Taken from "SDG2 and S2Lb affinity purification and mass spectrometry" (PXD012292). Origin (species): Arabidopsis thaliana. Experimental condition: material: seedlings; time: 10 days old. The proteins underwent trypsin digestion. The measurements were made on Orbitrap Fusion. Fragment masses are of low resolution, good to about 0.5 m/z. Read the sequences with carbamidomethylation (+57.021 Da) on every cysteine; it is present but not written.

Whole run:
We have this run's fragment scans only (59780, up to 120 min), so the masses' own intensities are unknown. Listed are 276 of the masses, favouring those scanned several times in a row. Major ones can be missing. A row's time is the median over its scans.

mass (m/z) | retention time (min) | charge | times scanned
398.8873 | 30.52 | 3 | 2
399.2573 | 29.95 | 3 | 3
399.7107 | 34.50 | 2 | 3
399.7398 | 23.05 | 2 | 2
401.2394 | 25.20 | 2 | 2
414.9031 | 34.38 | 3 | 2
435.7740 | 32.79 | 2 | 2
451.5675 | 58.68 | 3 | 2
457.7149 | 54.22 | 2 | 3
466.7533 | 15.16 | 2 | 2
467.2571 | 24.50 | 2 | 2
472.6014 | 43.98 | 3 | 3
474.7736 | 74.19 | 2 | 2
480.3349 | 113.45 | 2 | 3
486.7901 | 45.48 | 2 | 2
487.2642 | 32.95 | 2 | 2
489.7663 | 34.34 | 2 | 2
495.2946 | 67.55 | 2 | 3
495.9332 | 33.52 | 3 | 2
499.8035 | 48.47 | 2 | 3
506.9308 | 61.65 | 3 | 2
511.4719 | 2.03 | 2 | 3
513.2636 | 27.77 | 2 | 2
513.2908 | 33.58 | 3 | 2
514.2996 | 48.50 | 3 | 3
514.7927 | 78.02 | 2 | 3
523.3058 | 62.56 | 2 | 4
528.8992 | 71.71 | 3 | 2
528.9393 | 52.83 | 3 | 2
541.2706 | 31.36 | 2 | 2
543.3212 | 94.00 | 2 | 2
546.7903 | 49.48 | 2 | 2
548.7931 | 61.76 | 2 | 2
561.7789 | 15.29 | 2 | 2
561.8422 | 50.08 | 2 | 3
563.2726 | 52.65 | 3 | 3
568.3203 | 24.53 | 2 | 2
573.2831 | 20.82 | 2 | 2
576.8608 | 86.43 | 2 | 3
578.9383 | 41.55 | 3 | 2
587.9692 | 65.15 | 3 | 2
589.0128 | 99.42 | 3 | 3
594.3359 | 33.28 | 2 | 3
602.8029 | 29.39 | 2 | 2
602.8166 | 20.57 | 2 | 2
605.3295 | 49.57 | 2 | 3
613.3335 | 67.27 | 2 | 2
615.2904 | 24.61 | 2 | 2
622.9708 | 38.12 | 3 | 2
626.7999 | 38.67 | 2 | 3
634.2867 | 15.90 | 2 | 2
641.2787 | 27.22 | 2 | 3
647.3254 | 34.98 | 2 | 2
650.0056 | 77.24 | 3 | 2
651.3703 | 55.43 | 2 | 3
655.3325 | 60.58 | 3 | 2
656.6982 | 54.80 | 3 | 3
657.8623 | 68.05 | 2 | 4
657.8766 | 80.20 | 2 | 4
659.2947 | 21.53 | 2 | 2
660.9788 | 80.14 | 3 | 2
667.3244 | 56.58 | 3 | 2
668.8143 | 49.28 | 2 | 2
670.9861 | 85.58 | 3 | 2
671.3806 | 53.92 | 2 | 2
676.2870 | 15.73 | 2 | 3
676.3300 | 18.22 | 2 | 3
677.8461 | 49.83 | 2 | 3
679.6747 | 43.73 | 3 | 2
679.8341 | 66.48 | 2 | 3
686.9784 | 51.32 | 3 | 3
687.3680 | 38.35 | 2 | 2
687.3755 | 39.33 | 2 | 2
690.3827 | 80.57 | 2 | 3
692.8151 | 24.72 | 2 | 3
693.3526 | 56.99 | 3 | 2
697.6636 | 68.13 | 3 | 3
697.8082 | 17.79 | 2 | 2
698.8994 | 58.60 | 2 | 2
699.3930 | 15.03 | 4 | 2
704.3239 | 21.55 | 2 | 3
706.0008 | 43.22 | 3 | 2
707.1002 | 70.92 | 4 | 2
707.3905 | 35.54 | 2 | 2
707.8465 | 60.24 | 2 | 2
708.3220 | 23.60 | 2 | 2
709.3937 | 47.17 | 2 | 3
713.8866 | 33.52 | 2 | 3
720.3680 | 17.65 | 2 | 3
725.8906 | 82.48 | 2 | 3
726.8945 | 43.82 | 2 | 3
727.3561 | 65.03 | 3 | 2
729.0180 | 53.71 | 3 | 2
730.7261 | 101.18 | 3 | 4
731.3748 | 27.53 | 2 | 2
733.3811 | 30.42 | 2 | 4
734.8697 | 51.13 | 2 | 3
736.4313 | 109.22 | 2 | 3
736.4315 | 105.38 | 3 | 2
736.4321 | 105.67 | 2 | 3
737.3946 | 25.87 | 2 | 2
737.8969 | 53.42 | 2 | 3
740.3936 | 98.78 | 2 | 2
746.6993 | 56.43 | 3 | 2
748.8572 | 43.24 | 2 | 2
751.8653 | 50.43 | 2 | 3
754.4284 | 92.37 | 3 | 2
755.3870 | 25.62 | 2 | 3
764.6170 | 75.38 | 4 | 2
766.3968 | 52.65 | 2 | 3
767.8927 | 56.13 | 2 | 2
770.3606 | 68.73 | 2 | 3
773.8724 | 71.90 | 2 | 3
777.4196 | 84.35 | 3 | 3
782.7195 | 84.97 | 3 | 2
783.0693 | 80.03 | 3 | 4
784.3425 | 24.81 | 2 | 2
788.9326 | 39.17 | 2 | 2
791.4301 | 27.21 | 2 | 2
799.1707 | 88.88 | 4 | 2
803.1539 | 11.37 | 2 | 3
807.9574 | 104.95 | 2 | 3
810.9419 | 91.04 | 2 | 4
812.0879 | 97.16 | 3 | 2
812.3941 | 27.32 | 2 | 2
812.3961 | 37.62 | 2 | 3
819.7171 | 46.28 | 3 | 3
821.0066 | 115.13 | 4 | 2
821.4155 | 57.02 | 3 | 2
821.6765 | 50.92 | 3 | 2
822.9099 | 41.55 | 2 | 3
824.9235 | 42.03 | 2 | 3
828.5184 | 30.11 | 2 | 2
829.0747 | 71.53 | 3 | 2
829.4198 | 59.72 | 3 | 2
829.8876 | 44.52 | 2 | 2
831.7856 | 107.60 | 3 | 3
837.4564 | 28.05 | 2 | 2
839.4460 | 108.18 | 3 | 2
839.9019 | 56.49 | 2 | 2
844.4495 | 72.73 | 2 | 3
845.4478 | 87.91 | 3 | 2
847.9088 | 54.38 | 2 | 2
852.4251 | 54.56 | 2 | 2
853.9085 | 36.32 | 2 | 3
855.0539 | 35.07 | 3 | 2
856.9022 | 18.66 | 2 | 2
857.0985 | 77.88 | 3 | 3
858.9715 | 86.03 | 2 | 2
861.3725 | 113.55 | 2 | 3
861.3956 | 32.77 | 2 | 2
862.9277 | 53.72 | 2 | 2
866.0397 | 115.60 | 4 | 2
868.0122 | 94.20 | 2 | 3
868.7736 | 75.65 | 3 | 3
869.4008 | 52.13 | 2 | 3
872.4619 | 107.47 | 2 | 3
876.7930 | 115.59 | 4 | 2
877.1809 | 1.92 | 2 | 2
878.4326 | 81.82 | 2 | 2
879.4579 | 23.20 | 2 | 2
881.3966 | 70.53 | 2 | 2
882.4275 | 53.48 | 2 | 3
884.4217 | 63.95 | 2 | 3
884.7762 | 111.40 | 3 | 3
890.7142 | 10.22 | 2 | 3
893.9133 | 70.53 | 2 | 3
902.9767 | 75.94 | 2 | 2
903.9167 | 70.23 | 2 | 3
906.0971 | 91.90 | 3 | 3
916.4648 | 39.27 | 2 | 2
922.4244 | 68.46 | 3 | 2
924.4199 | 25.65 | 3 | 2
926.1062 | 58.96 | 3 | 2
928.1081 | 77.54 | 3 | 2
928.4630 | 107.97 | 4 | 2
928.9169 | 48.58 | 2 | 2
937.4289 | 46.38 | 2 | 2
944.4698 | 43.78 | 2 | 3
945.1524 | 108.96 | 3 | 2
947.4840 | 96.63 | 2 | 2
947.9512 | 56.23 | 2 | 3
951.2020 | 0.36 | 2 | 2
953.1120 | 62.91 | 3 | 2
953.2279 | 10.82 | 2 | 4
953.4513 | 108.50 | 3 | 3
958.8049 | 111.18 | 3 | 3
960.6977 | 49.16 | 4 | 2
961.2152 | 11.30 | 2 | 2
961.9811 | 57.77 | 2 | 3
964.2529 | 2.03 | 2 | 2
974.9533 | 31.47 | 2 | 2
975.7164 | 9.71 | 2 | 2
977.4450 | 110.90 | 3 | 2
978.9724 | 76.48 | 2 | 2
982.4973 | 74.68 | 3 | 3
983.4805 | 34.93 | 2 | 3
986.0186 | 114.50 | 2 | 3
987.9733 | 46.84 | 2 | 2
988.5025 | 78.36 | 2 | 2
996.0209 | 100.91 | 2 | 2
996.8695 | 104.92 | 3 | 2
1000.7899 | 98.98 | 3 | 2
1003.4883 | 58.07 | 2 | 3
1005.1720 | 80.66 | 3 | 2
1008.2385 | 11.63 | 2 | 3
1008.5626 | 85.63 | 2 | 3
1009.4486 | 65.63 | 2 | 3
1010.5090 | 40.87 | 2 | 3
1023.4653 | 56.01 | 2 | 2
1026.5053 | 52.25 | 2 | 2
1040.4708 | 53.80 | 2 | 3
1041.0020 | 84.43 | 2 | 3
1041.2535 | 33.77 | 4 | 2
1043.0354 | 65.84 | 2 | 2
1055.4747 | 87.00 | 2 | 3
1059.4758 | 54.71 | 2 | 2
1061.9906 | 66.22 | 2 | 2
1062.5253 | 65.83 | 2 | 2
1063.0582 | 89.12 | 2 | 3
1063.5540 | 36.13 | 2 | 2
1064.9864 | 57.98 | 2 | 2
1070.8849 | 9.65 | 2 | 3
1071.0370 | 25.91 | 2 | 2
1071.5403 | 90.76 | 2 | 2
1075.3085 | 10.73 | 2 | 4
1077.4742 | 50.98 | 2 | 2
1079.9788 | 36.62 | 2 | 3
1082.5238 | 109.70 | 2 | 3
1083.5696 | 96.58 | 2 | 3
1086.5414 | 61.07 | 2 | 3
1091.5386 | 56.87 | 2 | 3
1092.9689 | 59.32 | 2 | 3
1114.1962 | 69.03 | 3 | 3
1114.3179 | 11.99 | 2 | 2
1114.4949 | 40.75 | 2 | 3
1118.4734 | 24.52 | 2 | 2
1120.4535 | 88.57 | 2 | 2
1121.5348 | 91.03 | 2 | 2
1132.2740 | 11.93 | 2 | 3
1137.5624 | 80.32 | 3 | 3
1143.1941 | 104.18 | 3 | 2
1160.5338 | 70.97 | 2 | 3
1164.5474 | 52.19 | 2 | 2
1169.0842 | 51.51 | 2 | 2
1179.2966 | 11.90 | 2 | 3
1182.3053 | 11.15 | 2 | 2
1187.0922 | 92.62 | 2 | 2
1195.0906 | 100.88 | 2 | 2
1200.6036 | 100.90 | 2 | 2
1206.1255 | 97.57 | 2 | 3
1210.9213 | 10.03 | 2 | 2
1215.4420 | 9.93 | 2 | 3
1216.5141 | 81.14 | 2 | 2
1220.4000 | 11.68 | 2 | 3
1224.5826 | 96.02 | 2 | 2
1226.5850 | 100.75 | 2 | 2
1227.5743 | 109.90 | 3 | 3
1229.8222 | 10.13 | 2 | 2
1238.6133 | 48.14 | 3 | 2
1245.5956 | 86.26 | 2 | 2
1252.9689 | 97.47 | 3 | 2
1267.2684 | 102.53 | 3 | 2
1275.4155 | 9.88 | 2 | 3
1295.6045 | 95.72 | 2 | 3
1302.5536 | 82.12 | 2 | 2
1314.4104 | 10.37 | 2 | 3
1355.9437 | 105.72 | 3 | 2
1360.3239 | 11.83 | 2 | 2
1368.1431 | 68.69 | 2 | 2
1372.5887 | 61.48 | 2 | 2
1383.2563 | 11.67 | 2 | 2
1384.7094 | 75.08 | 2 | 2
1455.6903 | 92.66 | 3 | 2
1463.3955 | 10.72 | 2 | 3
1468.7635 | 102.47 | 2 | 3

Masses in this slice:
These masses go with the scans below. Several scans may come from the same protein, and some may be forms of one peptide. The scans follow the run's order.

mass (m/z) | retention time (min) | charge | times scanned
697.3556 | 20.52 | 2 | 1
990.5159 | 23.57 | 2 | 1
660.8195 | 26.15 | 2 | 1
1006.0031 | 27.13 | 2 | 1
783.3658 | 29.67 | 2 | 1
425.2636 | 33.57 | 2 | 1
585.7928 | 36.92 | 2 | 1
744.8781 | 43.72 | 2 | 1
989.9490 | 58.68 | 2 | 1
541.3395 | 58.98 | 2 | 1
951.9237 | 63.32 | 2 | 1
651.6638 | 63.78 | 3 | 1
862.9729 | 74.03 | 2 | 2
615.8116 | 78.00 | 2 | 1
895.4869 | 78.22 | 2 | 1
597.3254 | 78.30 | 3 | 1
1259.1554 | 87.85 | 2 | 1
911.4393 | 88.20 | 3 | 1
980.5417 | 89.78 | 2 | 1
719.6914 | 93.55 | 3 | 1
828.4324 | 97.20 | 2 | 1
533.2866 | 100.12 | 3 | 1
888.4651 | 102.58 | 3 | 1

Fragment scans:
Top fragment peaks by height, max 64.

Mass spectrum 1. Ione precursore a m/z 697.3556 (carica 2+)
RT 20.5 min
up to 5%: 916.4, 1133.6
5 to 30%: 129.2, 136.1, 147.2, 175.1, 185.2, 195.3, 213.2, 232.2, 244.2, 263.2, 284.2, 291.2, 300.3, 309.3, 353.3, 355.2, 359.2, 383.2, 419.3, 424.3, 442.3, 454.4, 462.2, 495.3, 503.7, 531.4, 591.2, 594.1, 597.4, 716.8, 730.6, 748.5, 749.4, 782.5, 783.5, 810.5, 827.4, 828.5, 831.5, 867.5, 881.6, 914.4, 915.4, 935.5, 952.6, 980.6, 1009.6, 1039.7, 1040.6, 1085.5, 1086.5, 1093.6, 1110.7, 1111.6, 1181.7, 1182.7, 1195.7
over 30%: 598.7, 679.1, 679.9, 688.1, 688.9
Explained peaks:
147.2: y1 +K
782.5: y8
881.6: y9 +V
952.6: y10 +A
1039.7: y11 +S
1110.7: y12 +A
1181.7: y13 +A
213.2: b2 +(+42.01)-AV
284.2: b3 +A
355.2: b4 +A
442.3: b5 +S
749.4: b8 +AVH
1133.6: b12
129.2: y1-H2O
244.2: y3-NH3
531.4: y6-NH3
935.5: y10-NH3
1093.6: y12-NH3
195.3: b2-H2O
424.3: b5-H2O
495.3: b6-H2O
185.2: a2
688.1: prec-H2O 2+
783.5: y8 M+1
1040.6: y11 M+1
1111.6: y12 M+1
1182.7: y13 M+1
Assignment: (+42.01)-AVAASAVHPASEGGK
Posterior probability: 0.75
Runners-up: none
Source protein: Dihydrolipoyllysine-residue acetyltransferase component 5 of pyruvate dehydrogenase complex, chloroplastic (EMB3003, Q9C8P0), if the peptide is right

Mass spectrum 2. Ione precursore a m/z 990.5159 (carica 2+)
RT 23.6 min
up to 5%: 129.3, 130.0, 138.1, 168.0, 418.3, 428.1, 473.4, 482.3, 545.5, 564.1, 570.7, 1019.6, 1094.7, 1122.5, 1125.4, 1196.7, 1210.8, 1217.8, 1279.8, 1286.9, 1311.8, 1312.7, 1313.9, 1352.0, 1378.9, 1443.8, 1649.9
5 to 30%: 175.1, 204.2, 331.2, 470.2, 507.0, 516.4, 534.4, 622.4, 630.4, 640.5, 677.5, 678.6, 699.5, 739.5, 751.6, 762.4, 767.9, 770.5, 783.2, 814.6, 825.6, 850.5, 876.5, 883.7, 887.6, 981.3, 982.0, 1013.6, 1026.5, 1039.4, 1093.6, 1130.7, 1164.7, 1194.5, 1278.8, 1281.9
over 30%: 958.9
Explained peaks:
331.2: y3 +PSK
473.4: y5 +AA
699.5: y7 +PE
770.5: y8 +A
883.7: y9 +I
1093.6: y11 +PL
418.3: b3 +M(+15.99)RN
630.4: b5 +PD
887.6: b7 +EK
1210.8: b10 +PLI
1281.9: b11 +A
1378.9: b12 +P
1649.9: b15 +EAA
825.6: b15 2+
129.3: y1-H2O
1094.7: y11 M+1
Assignment: M(+15.99)RNPDEKPLIAPEAAPSK
Posterior probability: 0.99
Runners-up: none
Source protein: Proton pump-interactor 1 (PPI1, O23144)

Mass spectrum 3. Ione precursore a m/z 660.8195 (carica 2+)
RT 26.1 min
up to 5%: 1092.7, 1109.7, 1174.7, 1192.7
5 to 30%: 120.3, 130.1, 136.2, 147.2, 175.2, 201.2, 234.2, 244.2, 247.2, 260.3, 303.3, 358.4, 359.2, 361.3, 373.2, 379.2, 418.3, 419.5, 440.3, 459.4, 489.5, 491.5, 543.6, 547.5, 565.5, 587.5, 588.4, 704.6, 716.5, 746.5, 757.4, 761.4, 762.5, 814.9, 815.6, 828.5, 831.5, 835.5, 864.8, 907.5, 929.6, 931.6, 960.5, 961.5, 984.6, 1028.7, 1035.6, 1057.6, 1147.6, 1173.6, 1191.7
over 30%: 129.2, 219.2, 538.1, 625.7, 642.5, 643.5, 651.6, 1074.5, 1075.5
Explained peaks:
175.2: y1 +R
303.3: y2 +Q
440.3: y3 +H
716.5: y5 +IY
831.5: y6 +D
960.5: y7 +E
1074.5: y8 +N
538.1: y8 2+
1173.6: y9 +V
587.5: y9 2+
247.2: b2 +FV
361.3: b3 +N
1057.6: y8-NH3
219.2: a2
651.6: prec-H2O 2+
136.2: imm. Y
961.5: y7 M+1
1075.5: y8 M+1
1174.7: y9 M+1
Assignment: FVNEDIYHQR
Posterior probability: 0.99
Runners-up: none
Source protein: Histone-lysine N-methyltransferase ATXR3 (ATXR3, O23372)

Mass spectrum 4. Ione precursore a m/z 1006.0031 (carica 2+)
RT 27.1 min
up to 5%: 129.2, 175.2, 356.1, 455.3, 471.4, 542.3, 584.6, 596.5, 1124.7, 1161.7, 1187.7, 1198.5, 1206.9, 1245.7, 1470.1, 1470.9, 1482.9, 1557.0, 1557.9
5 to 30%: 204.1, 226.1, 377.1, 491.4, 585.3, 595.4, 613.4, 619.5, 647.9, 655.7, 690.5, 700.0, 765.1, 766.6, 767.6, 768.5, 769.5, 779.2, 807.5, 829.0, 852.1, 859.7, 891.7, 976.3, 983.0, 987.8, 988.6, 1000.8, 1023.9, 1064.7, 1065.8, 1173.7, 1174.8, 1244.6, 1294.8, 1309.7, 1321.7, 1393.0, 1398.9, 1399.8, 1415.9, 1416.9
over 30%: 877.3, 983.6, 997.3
Explained peaks:
491.4: y4
619.5: y5 +Q
690.5: y6 +A
1173.7: y11
1398.9: y13 +PK
700.0: y13 2+
1470.1: y14 +A
1557.0: y15 +S
779.2: y15 2+
877.3: y17 2+ +PV
356.1: b3 +EEP
455.3: b4 +V
542.3: b5 +S
613.4: b6 +A
1321.7: b13
1393.0: b14 +A
129.2: y1-H2O
595.4: b6-H2O
859.7: b17-H2O 2+
585.3: a6
997.3: prec-H2O 2+
596.5: b6-H2O M+1
1399.8: y13 M+1
1470.9: y14 M+1
1557.9: y15 M+1
Assignment: EEPVSAPKPDATVAQNTEK
Posterior probability: 0.99
Runners-up: none
Source protein: Proton pump-interactor 1 (PPI1, O23144)

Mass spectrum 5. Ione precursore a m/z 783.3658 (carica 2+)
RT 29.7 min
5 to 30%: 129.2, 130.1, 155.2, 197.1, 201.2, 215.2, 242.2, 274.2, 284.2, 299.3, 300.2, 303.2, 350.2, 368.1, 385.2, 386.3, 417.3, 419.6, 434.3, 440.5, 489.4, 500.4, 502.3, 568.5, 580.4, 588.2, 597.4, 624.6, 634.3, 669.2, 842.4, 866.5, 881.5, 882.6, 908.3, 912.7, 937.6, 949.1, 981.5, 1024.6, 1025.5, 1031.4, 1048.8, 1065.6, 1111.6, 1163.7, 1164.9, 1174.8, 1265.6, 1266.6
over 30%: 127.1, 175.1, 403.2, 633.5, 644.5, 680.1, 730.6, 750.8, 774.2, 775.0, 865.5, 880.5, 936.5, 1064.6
Explained peaks:
303.2: y2 +QR
417.3: y3 +N
580.4: y4 +Y
865.5: y7 +EGV
936.5: y8 +A
1064.6: y9 +Q
1163.7: y10 +V
274.2: b3 +SDA
403.2: b4 +E
502.3: b5 +V
385.2: b4-H2O
175.1: a2 or y1
774.2: prec-H2O 2+
866.5: y7 M+1
937.6: y8 M+1
1065.6: y9 M+1
Assignment: SDAEVQAEGVYNQR
Posterior probability: 0.99
Runners-up: none
Source protein: Histone-lysine N-methyltransferase ATXR3 (ATXR3, O23372)

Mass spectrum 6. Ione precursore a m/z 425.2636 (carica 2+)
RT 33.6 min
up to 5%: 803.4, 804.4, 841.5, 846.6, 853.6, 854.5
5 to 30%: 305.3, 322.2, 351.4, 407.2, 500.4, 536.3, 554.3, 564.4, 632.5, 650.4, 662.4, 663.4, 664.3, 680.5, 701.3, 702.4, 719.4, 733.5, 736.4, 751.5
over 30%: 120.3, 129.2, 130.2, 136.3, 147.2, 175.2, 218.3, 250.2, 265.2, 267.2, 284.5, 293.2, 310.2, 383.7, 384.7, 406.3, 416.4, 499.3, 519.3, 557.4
Explained peaks:
147.2: y1 +K
218.3: y2 +A
406.3: b3 +KNY
519.3: b4 +I
632.5: b5 +L
129.2: y1-H2O
416.4: prec-H2O 2+
136.3: imm. Y
Assignment: KNYILAK
Posterior probability: 0.25
Runners-up: none
Source protein: a variant or close relative of Nucleolar GTP-binding protein 1 (At1g50920, Q9C6I8), if the peptide is right

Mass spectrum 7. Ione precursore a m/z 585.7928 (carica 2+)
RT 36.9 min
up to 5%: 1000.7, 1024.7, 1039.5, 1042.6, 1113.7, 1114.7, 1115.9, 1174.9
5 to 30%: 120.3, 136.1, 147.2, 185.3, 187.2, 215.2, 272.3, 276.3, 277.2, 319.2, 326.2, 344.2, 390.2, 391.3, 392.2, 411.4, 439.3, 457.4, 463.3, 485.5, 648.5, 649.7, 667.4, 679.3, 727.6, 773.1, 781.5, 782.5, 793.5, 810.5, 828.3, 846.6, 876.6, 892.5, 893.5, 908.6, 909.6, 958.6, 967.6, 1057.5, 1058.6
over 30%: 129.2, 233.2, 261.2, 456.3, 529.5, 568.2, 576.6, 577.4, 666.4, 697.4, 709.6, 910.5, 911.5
Explained peaks:
147.2: y1 +K
319.2: y3 +DG
456.3: y4 +H
666.4: y6 +PL
781.5: y7 +D
910.5: y8 +E
1057.5: y9 +F
529.5: y9 2+
261.2: b2 +LF
390.2: b3 +E
967.6: b8
1024.7: b9 +G
129.2: y1-H2O
439.3: y4-NH3
892.5: y8-H2O
1039.5: y9-H2O
697.4: b6-H2O
233.2: a2
576.6: prec-H2O 2+
120.3: imm. F
457.4: y4 M+1
667.4: y6 M+1
782.5: y7 M+1
1058.6: y9 M+1
Assignment: LFEDPLHDGK
Posterior probability: 0.99
Runners-up: none
Source protein: Probable galactinol--sucrose galactosyltransferase 5 (RFS5, Q9FND9)

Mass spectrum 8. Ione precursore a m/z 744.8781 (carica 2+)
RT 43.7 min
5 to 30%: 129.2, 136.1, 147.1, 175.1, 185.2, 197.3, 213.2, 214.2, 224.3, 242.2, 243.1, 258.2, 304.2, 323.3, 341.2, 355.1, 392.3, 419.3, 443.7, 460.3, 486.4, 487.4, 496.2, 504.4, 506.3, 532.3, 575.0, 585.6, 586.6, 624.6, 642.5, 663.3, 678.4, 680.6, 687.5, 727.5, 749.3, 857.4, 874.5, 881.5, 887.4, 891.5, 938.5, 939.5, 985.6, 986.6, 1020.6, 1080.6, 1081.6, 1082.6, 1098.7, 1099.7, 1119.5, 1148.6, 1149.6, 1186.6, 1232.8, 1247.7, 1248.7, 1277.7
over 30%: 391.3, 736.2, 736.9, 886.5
Explained peaks:
147.1: y1 +K
391.3: y3 +PF
506.3: y4 +D
678.4: y6 +GD
749.3: y7 +A
886.5: y8 +H
985.6: y9 +V
1148.6: y10 +Y
575.0: y10 2+
1247.7: y11 +V
624.6: y11 2+
242.2: b2 +QI
341.2: b3 +V
504.4: b4 +Y
1098.7: b10
129.2: y1-H2O
224.3: b2-H2O
323.3: b3-H2O
486.4: b4-H2O
487.4: b4-NH3
1080.6: b10-H2O
1081.6: b10-NH3
214.2: a2
736.2: prec-H2O 2+
136.1: imm. Y
392.3: y3 M+1
887.4: y8 M+1
986.6: y9 M+1
1082.6: b10-NH3 M+1
1099.7: b10 M+1
1149.6: y10 M+1
1248.7: y11 M+1
Assignment: QIVYVHAGDDPFK
Posterior probability: 0.99
Runners-up: none
Source protein: Probable galactinol--sucrose galactosyltransferase 5 (RFS5, Q9FND9)

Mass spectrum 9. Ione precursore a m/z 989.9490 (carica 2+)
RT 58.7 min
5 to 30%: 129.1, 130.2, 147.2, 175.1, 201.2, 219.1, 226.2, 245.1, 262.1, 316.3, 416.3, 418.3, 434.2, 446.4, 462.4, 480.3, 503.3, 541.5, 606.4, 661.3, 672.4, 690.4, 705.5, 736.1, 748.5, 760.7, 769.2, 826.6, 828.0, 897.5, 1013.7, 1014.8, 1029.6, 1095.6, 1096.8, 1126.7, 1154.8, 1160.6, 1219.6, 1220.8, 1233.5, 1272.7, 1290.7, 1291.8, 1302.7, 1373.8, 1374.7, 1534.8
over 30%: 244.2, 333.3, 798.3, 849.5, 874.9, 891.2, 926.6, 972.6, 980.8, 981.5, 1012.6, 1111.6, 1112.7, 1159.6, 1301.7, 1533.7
Explained peaks:
147.2: y1 +K
244.2: y2 +P
416.3: y4 +GD
503.3: y5 +S
661.3: y7 +GT
748.5: y8 +S
849.5: y9 +T
1012.6: y10 +Y
1159.6: y11 +M(+15.99)
1272.7: y12 +I
1373.8: y13 +T
1533.7: y14 +C
219.1: b2 +AF
333.3: b3 +N
446.4: b4 +I
606.4: b5 +C
129.1: y1-H2O
201.2: b2-H2O
316.3: b3-NH3
690.4: b6-NH3
1301.7: b11-NH3
418.3: a4
1290.7: a11
980.8: prec-H2O 2+
1013.7: y10 M+1
1160.6: y11 M+1
1302.7: b11-NH3 M+1
1374.7: y13 M+1
1534.8: y14 M+1
Assignment: AFNICTIM(+15.99)YTSGTSGDPK
Posterior probability: 0.99
Runners-up: none
Source protein: Long chain acyl-CoA synthetase 1 (LACS1, O22898)

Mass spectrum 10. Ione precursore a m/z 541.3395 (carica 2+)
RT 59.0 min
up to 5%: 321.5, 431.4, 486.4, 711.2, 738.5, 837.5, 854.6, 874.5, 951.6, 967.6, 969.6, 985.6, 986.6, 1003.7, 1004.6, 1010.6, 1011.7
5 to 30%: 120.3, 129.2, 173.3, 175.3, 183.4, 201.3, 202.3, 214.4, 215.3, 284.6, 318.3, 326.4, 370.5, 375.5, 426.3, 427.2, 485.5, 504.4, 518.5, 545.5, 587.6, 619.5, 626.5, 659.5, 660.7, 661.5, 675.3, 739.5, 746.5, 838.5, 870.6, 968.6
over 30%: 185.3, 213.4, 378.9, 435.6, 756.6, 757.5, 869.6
Explained peaks:
175.3: y1 +R
545.5: y5
659.5: y6 +N
756.6: y7 +P
378.9: y7 2+
869.6: y8 +L
435.6: y8 2+
968.6: y9 +V
213.4: b2 +LV
326.4: b3 +L
738.5: y7-H2O
739.5: y7-NH3
426.3: y8-H2O 2+
185.3: a2
757.5: y7 M+1
870.6: y8 M+1
969.6: y9 M+1
Assignment: LVLPNGSILR
Posterior probability: 0.90
Runners-up: none
Source protein: Probable galactinol--sucrose galactosyltransferase 5 (RFS5, Q9FND9)

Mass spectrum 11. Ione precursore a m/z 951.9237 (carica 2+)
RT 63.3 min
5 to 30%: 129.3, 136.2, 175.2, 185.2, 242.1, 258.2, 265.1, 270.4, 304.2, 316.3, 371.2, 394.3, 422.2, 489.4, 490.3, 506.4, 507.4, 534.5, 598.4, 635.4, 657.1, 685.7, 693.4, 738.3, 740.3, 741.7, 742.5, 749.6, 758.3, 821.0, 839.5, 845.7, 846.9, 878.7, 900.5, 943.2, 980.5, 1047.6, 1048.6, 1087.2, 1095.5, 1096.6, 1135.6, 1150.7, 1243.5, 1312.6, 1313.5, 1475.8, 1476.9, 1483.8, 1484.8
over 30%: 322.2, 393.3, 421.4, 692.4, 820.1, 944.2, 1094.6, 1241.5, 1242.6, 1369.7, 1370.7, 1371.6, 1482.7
Explained peaks:
175.2: y1 +R
635.4: y5
692.4: y6 +G
980.5: y8 +CQ
1094.6: y9 +N
1241.5: y10 +F
1312.6: y11 +A
657.1: y11 2+
1369.7: y12 +G
1482.7: y13 +I
820.1: y15 2+ +GV
265.1: b2 +YT
322.2: b3 +G
421.4: b4 +V
304.2: b3-H2O
393.3: a4
506.4: a5
943.2: prec-H2O 2+
693.4: y6 M+1
1095.5: y9 M+1
1242.6: y10 M+1
1313.5: y11 M+1
1370.7: y12 M+1
1483.8: y13 M+1
Assignment: YTGVIGAFNCQGGGWCR
Posterior probability: 0.99
Runners-up: none
Source protein: Probable galactinol--sucrose galactosyltransferase 5 (RFS5, Q9FND9)

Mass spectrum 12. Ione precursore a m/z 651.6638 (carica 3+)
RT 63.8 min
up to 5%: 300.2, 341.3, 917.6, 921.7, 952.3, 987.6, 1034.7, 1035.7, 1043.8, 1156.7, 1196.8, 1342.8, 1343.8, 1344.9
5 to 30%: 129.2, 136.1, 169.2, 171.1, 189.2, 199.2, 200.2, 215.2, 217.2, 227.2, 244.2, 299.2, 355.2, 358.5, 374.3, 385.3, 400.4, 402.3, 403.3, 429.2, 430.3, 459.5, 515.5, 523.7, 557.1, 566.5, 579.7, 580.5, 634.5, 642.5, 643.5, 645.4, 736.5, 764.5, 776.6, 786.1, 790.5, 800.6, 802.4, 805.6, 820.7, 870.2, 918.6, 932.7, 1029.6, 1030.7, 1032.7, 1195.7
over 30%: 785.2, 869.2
Explained peaks:
244.2: y2 +PK
400.4: y3 +R
642.5: y5 +LE
805.6: y6 +Y
918.6: y7 +I
1032.7: y8 +N
1195.7: y9 +Y
1342.8: y10 +F
736.5: y11 2+ +E
785.2: y12 2+ +P
523.7: y12 3+
820.7: y13 2+ +A
869.2: y14 2+ +P
217.2: b2 +TD
385.3: b4 +PA
921.7: b8
129.2: y1-H2O
227.2: y2-NH3
917.6: y15-H2O 2+
199.2: b2-H2O
189.2: a2
136.1: imm. Y
1196.8: y9 M+1
Assignment: TDPAPEFYNIYLERPK
Posterior probability: 0.99
Runners-up: none
Source protein: Histone-lysine N-methyltransferase ATXR3 (ATXR3, O23372)

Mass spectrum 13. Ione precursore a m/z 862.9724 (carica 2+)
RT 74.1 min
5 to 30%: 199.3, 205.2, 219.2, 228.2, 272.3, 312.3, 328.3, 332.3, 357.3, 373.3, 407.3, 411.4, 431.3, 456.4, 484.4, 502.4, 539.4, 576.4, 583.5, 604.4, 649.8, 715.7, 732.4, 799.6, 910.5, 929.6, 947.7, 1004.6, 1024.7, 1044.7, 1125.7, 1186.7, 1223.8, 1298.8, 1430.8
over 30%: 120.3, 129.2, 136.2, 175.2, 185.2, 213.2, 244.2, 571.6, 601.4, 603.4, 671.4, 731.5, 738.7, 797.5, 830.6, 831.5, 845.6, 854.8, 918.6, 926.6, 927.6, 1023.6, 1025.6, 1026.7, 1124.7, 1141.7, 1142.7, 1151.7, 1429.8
Explained peaks:
175.2: y1 +R
926.6: y8
1025.6: y9 +V
1124.7: y10 +V
1223.8: y11 +V
219.2: b2 +SM
332.3: b3 +L
431.3: b4 +V
502.4: b5 +A
601.4: b6 +V
799.6: b8 +VV
272.3: y2-NH3
484.4: b5-H2O
583.5: b6-H2O
927.6: y8 M+1
1026.7: y9 M+1
1125.7: y10 M+1
Assignment: SMLVAVVVPNPETVNR
Posterior probability: 0.99
Runners-up: none
Source protein: Long chain acyl-CoA synthetase 1 (LACS1, O22898)

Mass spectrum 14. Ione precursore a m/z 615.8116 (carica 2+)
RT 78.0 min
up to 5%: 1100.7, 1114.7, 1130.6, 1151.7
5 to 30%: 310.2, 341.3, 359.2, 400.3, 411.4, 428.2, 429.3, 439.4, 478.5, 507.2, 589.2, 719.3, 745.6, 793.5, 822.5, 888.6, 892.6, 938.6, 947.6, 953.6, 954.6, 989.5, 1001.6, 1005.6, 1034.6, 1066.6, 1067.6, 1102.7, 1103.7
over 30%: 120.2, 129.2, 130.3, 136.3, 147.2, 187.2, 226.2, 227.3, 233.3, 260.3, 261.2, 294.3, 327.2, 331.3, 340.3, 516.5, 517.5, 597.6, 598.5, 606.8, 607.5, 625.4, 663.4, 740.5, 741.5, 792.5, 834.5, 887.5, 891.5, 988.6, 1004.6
Explained peaks:
147.2: y1 +K
260.3: y2 +L
331.3: y3 +A
478.5: y4 +F
625.4: y5 +F
740.5: y6 +D
887.5: y7 +F
988.6: y8 +T
1102.7: y9 +N
129.2: y1-H2O
226.2: b2-NH3
327.2: b3-NH3
1066.6: b9-H2O
606.8: prec-H2O 2+
120.2: imm. F
741.5: y6 M+1
888.6: y7 M+1
989.5: y8 M+1
1103.7: y9 M+1
Assignment: QNTFDFFALK
Posterior probability: 0.99
Runners-up: none
Source protein: Histone-lysine N-methyltransferase ATXR3 (ATXR3, O23372)

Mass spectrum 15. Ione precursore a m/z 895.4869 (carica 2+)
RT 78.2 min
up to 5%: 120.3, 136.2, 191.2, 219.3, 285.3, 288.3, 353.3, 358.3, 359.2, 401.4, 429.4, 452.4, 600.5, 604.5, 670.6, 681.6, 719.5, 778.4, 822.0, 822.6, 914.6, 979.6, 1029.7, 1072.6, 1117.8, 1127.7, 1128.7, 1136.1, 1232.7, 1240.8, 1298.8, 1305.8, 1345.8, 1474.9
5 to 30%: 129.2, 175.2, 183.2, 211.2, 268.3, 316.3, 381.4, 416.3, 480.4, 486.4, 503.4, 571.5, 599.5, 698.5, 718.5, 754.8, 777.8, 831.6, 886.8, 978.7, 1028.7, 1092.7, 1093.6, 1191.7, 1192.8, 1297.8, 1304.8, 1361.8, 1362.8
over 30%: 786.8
Explained peaks:
175.2: y1 +R
416.3: y4 +GAI
503.4: y5 +S
604.5: y6 +T
718.5: y7 +N
831.6: y8 +L
978.7: y9 +M(+15.99)
1092.7: y10 +N
1191.7: y11 +V
1304.8: y12 +L
1361.8: y13 +G
786.8: y15 2+ +PI
822.0: y16 2+ +A
219.3: b2 +FA
316.3: b3 +P
429.4: b4 +I
599.5: b6 +GL
698.5: b7 +V
1072.6: b10 +NM(+15.99)L
777.8: y15-H2O 2+
191.2: a2
401.4: a4
571.5: a6
670.6: a7
886.8: prec-H2O 2+
600.5: b6 M+1
719.5: y7 M+1
979.6: y9 M+1
1093.6: y10 M+1
1192.8: y11 M+1
1305.8: y12 M+1
1362.8: y13 M+1
Assignment: FAPIGLVNM(+15.99)LNTSGAIR
Posterior probability: 0.99
Runners-up: none
Source protein: Probable galactinol--sucrose galactosyltransferase 5 (RFS5, Q9FND9)

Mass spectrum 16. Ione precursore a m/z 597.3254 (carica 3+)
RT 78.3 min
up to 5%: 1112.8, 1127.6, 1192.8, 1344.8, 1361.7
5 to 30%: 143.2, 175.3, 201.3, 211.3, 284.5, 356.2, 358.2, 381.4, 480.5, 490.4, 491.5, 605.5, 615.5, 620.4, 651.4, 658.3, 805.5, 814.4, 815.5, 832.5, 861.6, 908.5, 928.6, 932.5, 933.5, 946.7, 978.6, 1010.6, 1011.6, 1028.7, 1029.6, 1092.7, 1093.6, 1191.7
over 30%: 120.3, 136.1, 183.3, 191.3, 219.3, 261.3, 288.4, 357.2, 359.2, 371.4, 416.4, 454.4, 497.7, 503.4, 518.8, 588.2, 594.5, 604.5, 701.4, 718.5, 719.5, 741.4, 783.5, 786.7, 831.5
The same neutral mass as scan 15, at another charge and at about the same time. Recurring here: scan 15's y6, y7, y8, y9, y10, y11, y13 and y15 2+.
Explained peaks:
175.3: y1 +R
288.4: y2 +I
359.2: y3 +A
416.4: y4 +G
503.4: y5 +S
604.5: y6 +T
718.5: y7 +N
831.5: y8 +L
978.6: y9 +M(+15.99)
1092.7: y10 +N
1191.7: y11 +V
1361.7: y13 +GL
786.7: y15 2+ +PI
219.3: b2 +FA
480.5: b9 2+
701.4: y7-NH3
1344.8: y13-NH3
201.3: b2-H2O
191.3: a2
120.3: imm. F
605.5: y6 M+1
719.5: y7 M+1
832.5: y8 M+1
1093.6: y10 M+1
1192.8: y11 M+1
Assignment: FAPIGLVNM(+15.99)LNTSGAIR
Posterior probability: 0.99
Runners-up: none
Source protein: Probable galactinol--sucrose galactosyltransferase 5 (RFS5, Q9FND9)

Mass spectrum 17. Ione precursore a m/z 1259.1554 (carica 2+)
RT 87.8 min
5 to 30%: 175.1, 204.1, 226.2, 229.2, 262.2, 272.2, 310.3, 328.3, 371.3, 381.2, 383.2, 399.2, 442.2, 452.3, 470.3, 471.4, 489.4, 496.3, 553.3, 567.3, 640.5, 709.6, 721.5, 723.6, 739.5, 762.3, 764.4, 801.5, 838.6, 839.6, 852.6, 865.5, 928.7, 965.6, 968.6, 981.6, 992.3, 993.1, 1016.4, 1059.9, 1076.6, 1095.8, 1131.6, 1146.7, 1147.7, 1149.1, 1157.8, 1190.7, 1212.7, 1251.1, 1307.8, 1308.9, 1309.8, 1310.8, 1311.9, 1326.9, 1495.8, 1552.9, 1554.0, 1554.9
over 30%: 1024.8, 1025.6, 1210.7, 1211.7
Explained peaks:
175.1: y1 +R
262.2: y2 +S
489.4: y5 +GAV
764.4: y7 +M(+15.99)Q
865.5: y8 +T
1210.7: y11 +PFT
1309.8: y12 +V
1495.8: y14 +SV
1552.9: y15 +G
1024.8: y20 2+
229.2: b2 +EV
328.3: b3 +V
399.2: b4 +A
470.3: b5 +A
567.3: b6 +P
723.6: b8 +GV
852.6: b9 +E
965.6: b10 +L
1307.8: b14
739.5: y14-H2O 2+
310.3: b3-H2O
381.2: b4-H2O
452.3: b5-H2O
1190.7: b13-H2O
371.3: a4
1095.8: y22 2+ or y10-H2O
1251.1: prec-NH3 2+
1211.7: y11 M+1
1310.8: y12 M+1
1554.0: y15 M+1
Assignment: EVVAAPGVELGSVVPFTTM(+15.99)QGAVSR
Posterior probability: 0.99
Runners-up: none
Source protein: Dihydrolipoyllysine-residue acetyltransferase component 5 of pyruvate dehydrogenase complex, chloroplastic (EMB3003, Q9C8P0)

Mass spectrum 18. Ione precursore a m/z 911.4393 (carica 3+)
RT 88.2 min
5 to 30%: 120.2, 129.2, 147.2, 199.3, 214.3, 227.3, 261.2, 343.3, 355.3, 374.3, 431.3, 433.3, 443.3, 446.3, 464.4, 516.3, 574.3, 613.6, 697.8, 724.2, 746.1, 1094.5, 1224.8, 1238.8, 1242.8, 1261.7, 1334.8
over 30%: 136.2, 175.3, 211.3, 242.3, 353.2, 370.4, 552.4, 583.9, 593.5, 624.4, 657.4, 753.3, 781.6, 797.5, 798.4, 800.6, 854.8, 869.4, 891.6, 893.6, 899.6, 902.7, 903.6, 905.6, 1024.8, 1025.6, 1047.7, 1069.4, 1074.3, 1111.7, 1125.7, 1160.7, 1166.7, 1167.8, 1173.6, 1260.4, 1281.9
Explained peaks:
175.3: y1 +R
446.3: y4 +GVD
593.5: y5 +F
797.5: y7 +GM(+15.99)
1024.8: y9 +NL
1111.7: y10 +S
1224.8: y11 +L
242.3: b2 +QL
370.4: b3 +Q
746.1: b13-H2O 2+
214.3: a2
905.6: prec-H2O 3+
120.2: imm. F
136.2: imm. Y
798.4: y7 M+1
1025.6: y9 M+1
Assignment: QLQPQEYNTGTFTLSNLGM(+15.99)FGVDR
Posterior probability: 0.99
Runners-up: none
Source protein: Dihydrolipoyllysine-residue acetyltransferase component 5 of pyruvate dehydrogenase complex, chloroplastic (EMB3003, Q9C8P0)

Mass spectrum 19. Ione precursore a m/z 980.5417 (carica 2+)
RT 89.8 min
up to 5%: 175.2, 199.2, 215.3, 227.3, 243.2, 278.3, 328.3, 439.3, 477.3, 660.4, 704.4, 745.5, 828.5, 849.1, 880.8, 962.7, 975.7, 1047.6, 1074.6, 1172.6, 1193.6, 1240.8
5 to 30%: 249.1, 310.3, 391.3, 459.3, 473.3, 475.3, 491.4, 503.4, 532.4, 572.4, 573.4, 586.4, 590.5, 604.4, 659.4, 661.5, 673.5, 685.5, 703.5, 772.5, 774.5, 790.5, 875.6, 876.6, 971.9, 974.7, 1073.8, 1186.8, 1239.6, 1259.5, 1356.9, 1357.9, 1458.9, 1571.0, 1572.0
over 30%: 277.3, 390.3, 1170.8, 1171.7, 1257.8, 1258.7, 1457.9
Explained peaks:
175.2: y1 +R
475.3: y4 +NSV
532.4: y5 +G
661.5: y6 +E
774.5: y7 +I
875.6: y8 +T
974.7: y9 +V
1073.8: y10 +V
1170.8: y11 +P
1257.8: y12 +S
1356.9: y13 +V
1457.9: y14 +T
1571.0: y15 +I
277.3: b2 +FE
390.3: b3 +L
503.4: b4 +I
604.4: b5 +T
703.5: b6 +V
790.5: b7 +S
1186.8: b11
586.4: b5-H2O
685.5: b6-H2O
772.5: b7-H2O
249.1: a2
971.9: prec-H2O 2+
391.3: b3 M+1
876.6: y8 M+1
975.7: y9 M+1
1074.6: y10 M+1
1171.7: y11 M+1
1258.7: y12 M+1
1357.9: y13 M+1
1458.9: y14 M+1
Assignment: FELITVSPVVTIEGNSVR
Posterior probability: 0.99
Runners-up: none
Source protein: Probable galactinol--sucrose galactosyltransferase 5 (RFS5, Q9FND9)

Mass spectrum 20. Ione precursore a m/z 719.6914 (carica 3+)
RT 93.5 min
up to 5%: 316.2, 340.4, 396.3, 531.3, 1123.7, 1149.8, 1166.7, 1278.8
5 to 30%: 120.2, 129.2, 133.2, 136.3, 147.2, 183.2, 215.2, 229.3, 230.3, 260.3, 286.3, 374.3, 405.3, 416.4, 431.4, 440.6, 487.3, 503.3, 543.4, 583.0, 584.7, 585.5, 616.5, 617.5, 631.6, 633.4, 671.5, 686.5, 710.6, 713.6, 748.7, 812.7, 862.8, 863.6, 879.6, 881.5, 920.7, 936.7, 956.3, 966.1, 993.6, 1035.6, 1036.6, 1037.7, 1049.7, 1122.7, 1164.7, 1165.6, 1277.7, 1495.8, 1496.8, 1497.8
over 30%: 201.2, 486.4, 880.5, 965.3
Explained peaks:
147.2: y1 +K
260.3: y2 +L
486.4: y4 +PE
633.4: y5 +F
880.5: y7 +CS
993.6: y8 +L
1122.7: y9 +E
1495.8: y12 +PFE
748.7: y12 2+
812.7: y13 2+ +K
936.7: y15 2+ +FT
965.3: y16 2+ +G
229.3: b2 +DL
286.3: b3 +G
1035.6: b9
1164.7: b10 +E
583.0: b10 2+
1277.7: b11 +L
129.2: y1-H2O
616.5: y5-NH3
956.3: y16-H2O 2+
201.2: a2
405.3: a4
120.2: imm. F
487.3: y4 M+1
881.5: y7 M+1
1123.7: y9 M+1
1165.6: b10 M+1
1278.8: b11 M+1
1496.8: y12 M+1
Assignment: DLGFTKPFEELCSFPELK
Posterior probability: 0.99
Runners-up: none
Source protein: Long chain acyl-CoA synthetase 1 (LACS1, O22898)

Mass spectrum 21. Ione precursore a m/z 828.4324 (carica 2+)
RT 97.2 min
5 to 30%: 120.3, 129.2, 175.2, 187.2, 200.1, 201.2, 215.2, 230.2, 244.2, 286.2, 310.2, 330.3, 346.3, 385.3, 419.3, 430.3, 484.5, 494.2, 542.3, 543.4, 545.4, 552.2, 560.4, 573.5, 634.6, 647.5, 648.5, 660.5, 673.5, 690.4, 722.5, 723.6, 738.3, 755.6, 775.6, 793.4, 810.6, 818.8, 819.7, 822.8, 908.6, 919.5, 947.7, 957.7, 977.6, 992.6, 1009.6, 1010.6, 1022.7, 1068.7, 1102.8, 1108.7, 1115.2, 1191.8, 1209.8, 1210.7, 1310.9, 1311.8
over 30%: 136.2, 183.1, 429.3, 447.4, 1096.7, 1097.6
Explained peaks:
310.2: y2 +YK
722.5: y6
793.4: y7 +A
908.6: y8 +D
1009.6: y9 +T
1096.7: y10 +S
1209.8: y11 +I
1310.9: y12 +T
183.1: b2 +(+26.02)-VG
346.3: b3 +Y
447.4: b4 +T
560.4: b5 +I
647.5: b6 +S
129.2: y1-H2O
992.6: y9-NH3
429.3: b4-H2O
542.3: b5-H2O
419.3: a4
136.2: imm. Y
430.3: b4-H2O M+1
1097.6: y10 M+1
1210.7: y11 M+1
1311.8: y12 M+1
Assignment: (+26.02)-VGYTISTDALDALYK
Posterior probability: 0.90
Runners-up: none
Source protein: Dihydrolipoyllysine-residue acetyltransferase component 5 of pyruvate dehydrogenase complex, chloroplastic (EMB3003, Q9C8P0)

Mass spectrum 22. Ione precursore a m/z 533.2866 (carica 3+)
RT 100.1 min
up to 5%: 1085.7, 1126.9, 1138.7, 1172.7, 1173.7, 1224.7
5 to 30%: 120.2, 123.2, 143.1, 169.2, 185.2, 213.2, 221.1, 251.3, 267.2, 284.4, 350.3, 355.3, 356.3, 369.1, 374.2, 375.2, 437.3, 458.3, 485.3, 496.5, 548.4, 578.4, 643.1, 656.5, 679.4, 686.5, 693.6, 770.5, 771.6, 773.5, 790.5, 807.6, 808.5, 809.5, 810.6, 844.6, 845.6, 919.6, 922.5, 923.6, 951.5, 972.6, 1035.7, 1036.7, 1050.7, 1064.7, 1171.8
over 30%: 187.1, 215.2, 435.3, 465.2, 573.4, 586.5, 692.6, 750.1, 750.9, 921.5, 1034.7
Explained peaks:
435.3: y3 +CQK
548.4: y4 +L
679.4: y5 +M
808.5: y6 +E
921.5: y7 +L
1034.7: y8 +I
1171.8: y9 +H
586.5: y9 2+
643.1: y10 2+ +I
692.6: y11 2+ +V
750.1: y12 2+ +D
215.2: b2 +VD
790.5: b7
919.6: b8 +E
1050.7: b9 +M
573.4: b10-H2O 2+
187.1: a2
809.5: y6 M+1
922.5: y7 M+1
1035.7: y8 M+1
1172.7: y9 M+1
Assignment: VDVIHILEMLCQK
Posterior probability: 0.99
Runners-up: none
Source protein: Probable galactinol--sucrose galactosyltransferase 5 (RFS5, Q9FND9)

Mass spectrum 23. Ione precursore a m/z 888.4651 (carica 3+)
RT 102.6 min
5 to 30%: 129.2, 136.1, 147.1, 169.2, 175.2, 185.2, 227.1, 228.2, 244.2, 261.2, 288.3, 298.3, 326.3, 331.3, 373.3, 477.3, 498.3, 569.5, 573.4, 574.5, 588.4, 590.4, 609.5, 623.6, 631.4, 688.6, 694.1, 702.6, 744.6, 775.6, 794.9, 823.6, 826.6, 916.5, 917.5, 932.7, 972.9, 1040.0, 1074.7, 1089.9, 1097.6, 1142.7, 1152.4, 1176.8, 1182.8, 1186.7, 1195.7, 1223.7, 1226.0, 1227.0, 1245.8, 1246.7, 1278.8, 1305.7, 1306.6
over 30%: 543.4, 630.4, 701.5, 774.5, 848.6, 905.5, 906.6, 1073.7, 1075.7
Explained peaks:
147.1: y1 +K
331.3: y3 +LA
543.4: y5 +PD
630.4: y6 +S
701.5: y7 +A
848.6: y8 +F
905.5: y9 +G
1075.7: y11 +GI
1176.8: y12 +T
1305.7: y13 +E
1245.8: b11
623.6: b11 2+
744.6: b13 2+ +IE
794.9: b14 2+ +T
823.6: b15 2+ +G
1223.7: b23 2+
129.2: y1-H2O
631.4: y6 M+1
702.6: y7 M+1
906.6: y9 M+1
1246.7: b11 M+1
1306.6: y13 M+1
Assignment: LTM(+15.99)EDLAVDKIIETGIGFASPDLAK
Posterior probability: 0.98
Runners-up: none
Source protein: Probable galactinol--sucrose galactosyltransferase 5 (RFS5, Q9FND9)

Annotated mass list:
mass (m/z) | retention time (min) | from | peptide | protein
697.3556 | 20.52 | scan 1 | (+42.01)-AVAASAVHPASEGGK (uncertain) | EMB3003, if the peptide is right
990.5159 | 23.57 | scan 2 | M(+15.99)RNPDEKPLIAPEAAPSK | PPI1
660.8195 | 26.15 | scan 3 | FVNEDIYHQR | ATXR3
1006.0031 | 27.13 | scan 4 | EEPVSAPKPDATVAQNTEK | PPI1
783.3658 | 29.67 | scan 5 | SDAEVQAEGVYNQR | ATXR3
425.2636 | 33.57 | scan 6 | KNYILAK (only a guess) | a variant or close relative of At1g50920, if the peptide is right
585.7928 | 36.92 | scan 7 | LFEDPLHDGK | RFS5
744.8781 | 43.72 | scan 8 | QIVYVHAGDDPFK | RFS5
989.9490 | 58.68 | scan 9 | AFNICTIM(+15.99)YTSGTSGDPK | LACS1
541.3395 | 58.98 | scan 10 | LVLPNGSILR | RFS5
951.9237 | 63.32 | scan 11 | YTGVIGAFNCQGGGWCR | RFS5
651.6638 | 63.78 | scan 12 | TDPAPEFYNIYLERPK | ATXR3
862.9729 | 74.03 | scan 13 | SMLVAVVVPNPETVNR | LACS1
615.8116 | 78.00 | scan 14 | QNTFDFFALK | ATXR3
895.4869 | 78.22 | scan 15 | FAPIGLVNM(+15.99)LNTSGAIR | RFS5
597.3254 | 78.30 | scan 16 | FAPIGLVNM(+15.99)LNTSGAIR | RFS5
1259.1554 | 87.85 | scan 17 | EVVAAPGVELGSVVPFTTM(+15.99)QGAVSR | EMB3003
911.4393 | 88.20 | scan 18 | QLQPQEYNTGTFTLSNLGM(+15.99)FGVDR | EMB3003
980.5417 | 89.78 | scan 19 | FELITVSPVVTIEGNSVR | RFS5
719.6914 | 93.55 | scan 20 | DLGFTKPFEELCSFPELK | LACS1
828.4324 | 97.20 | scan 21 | (+26.02)-VGYTISTDALDALYK | EMB3003
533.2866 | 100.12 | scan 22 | VDVIHILEMLCQK | RFS5
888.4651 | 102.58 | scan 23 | LTM(+15.99)EDLAVDKIIETGIGFASPDLAK | RFS5

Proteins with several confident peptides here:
- Scans 2 and 4: 2 peptides of Proton pump-interactor 1 (PPI1, O23144). These scans cover residues 380-397 and 417-435 of its 612 residues.
- Scans 3, 5, 12 and 14: 4 peptides of Histone-lysine N-methyltransferase ATXR3 (ATXR3, O23372). These scans cover residues 284-293, 1424-1433, 1826-1841 and 2033-2046 of its 2335 residues.
- Scans 7, 8, 10, 11, 15, 16, 19, 22 and 23: 8 peptides of Probable galactinol--sucrose galactosyltransferase 5 (RFS5, Q9FND9). These scans cover residues 181-193, 368-392, 412-424, 558-567, 579-588, 599-615 and 684-718 of its 783 residues.
- Scans 9, 13 and 20: 3 peptides of Long chain acyl-CoA synthetase 1 (LACS1, O22898). These scans cover residues 219-236, 554-569 and 573-590 of its 660 residues.
- Scans 17, 18 and 21: 3 peptides of Dihydrolipoyllysine-residue acetyltransferase component 5 of pyruvate dehydrogenase complex, chloroplastic (EMB3003, Q9C8P0). These scans cover residues 234-258, 271-285 and 371-394 of its 465 residues. Scan 1 may belong here too.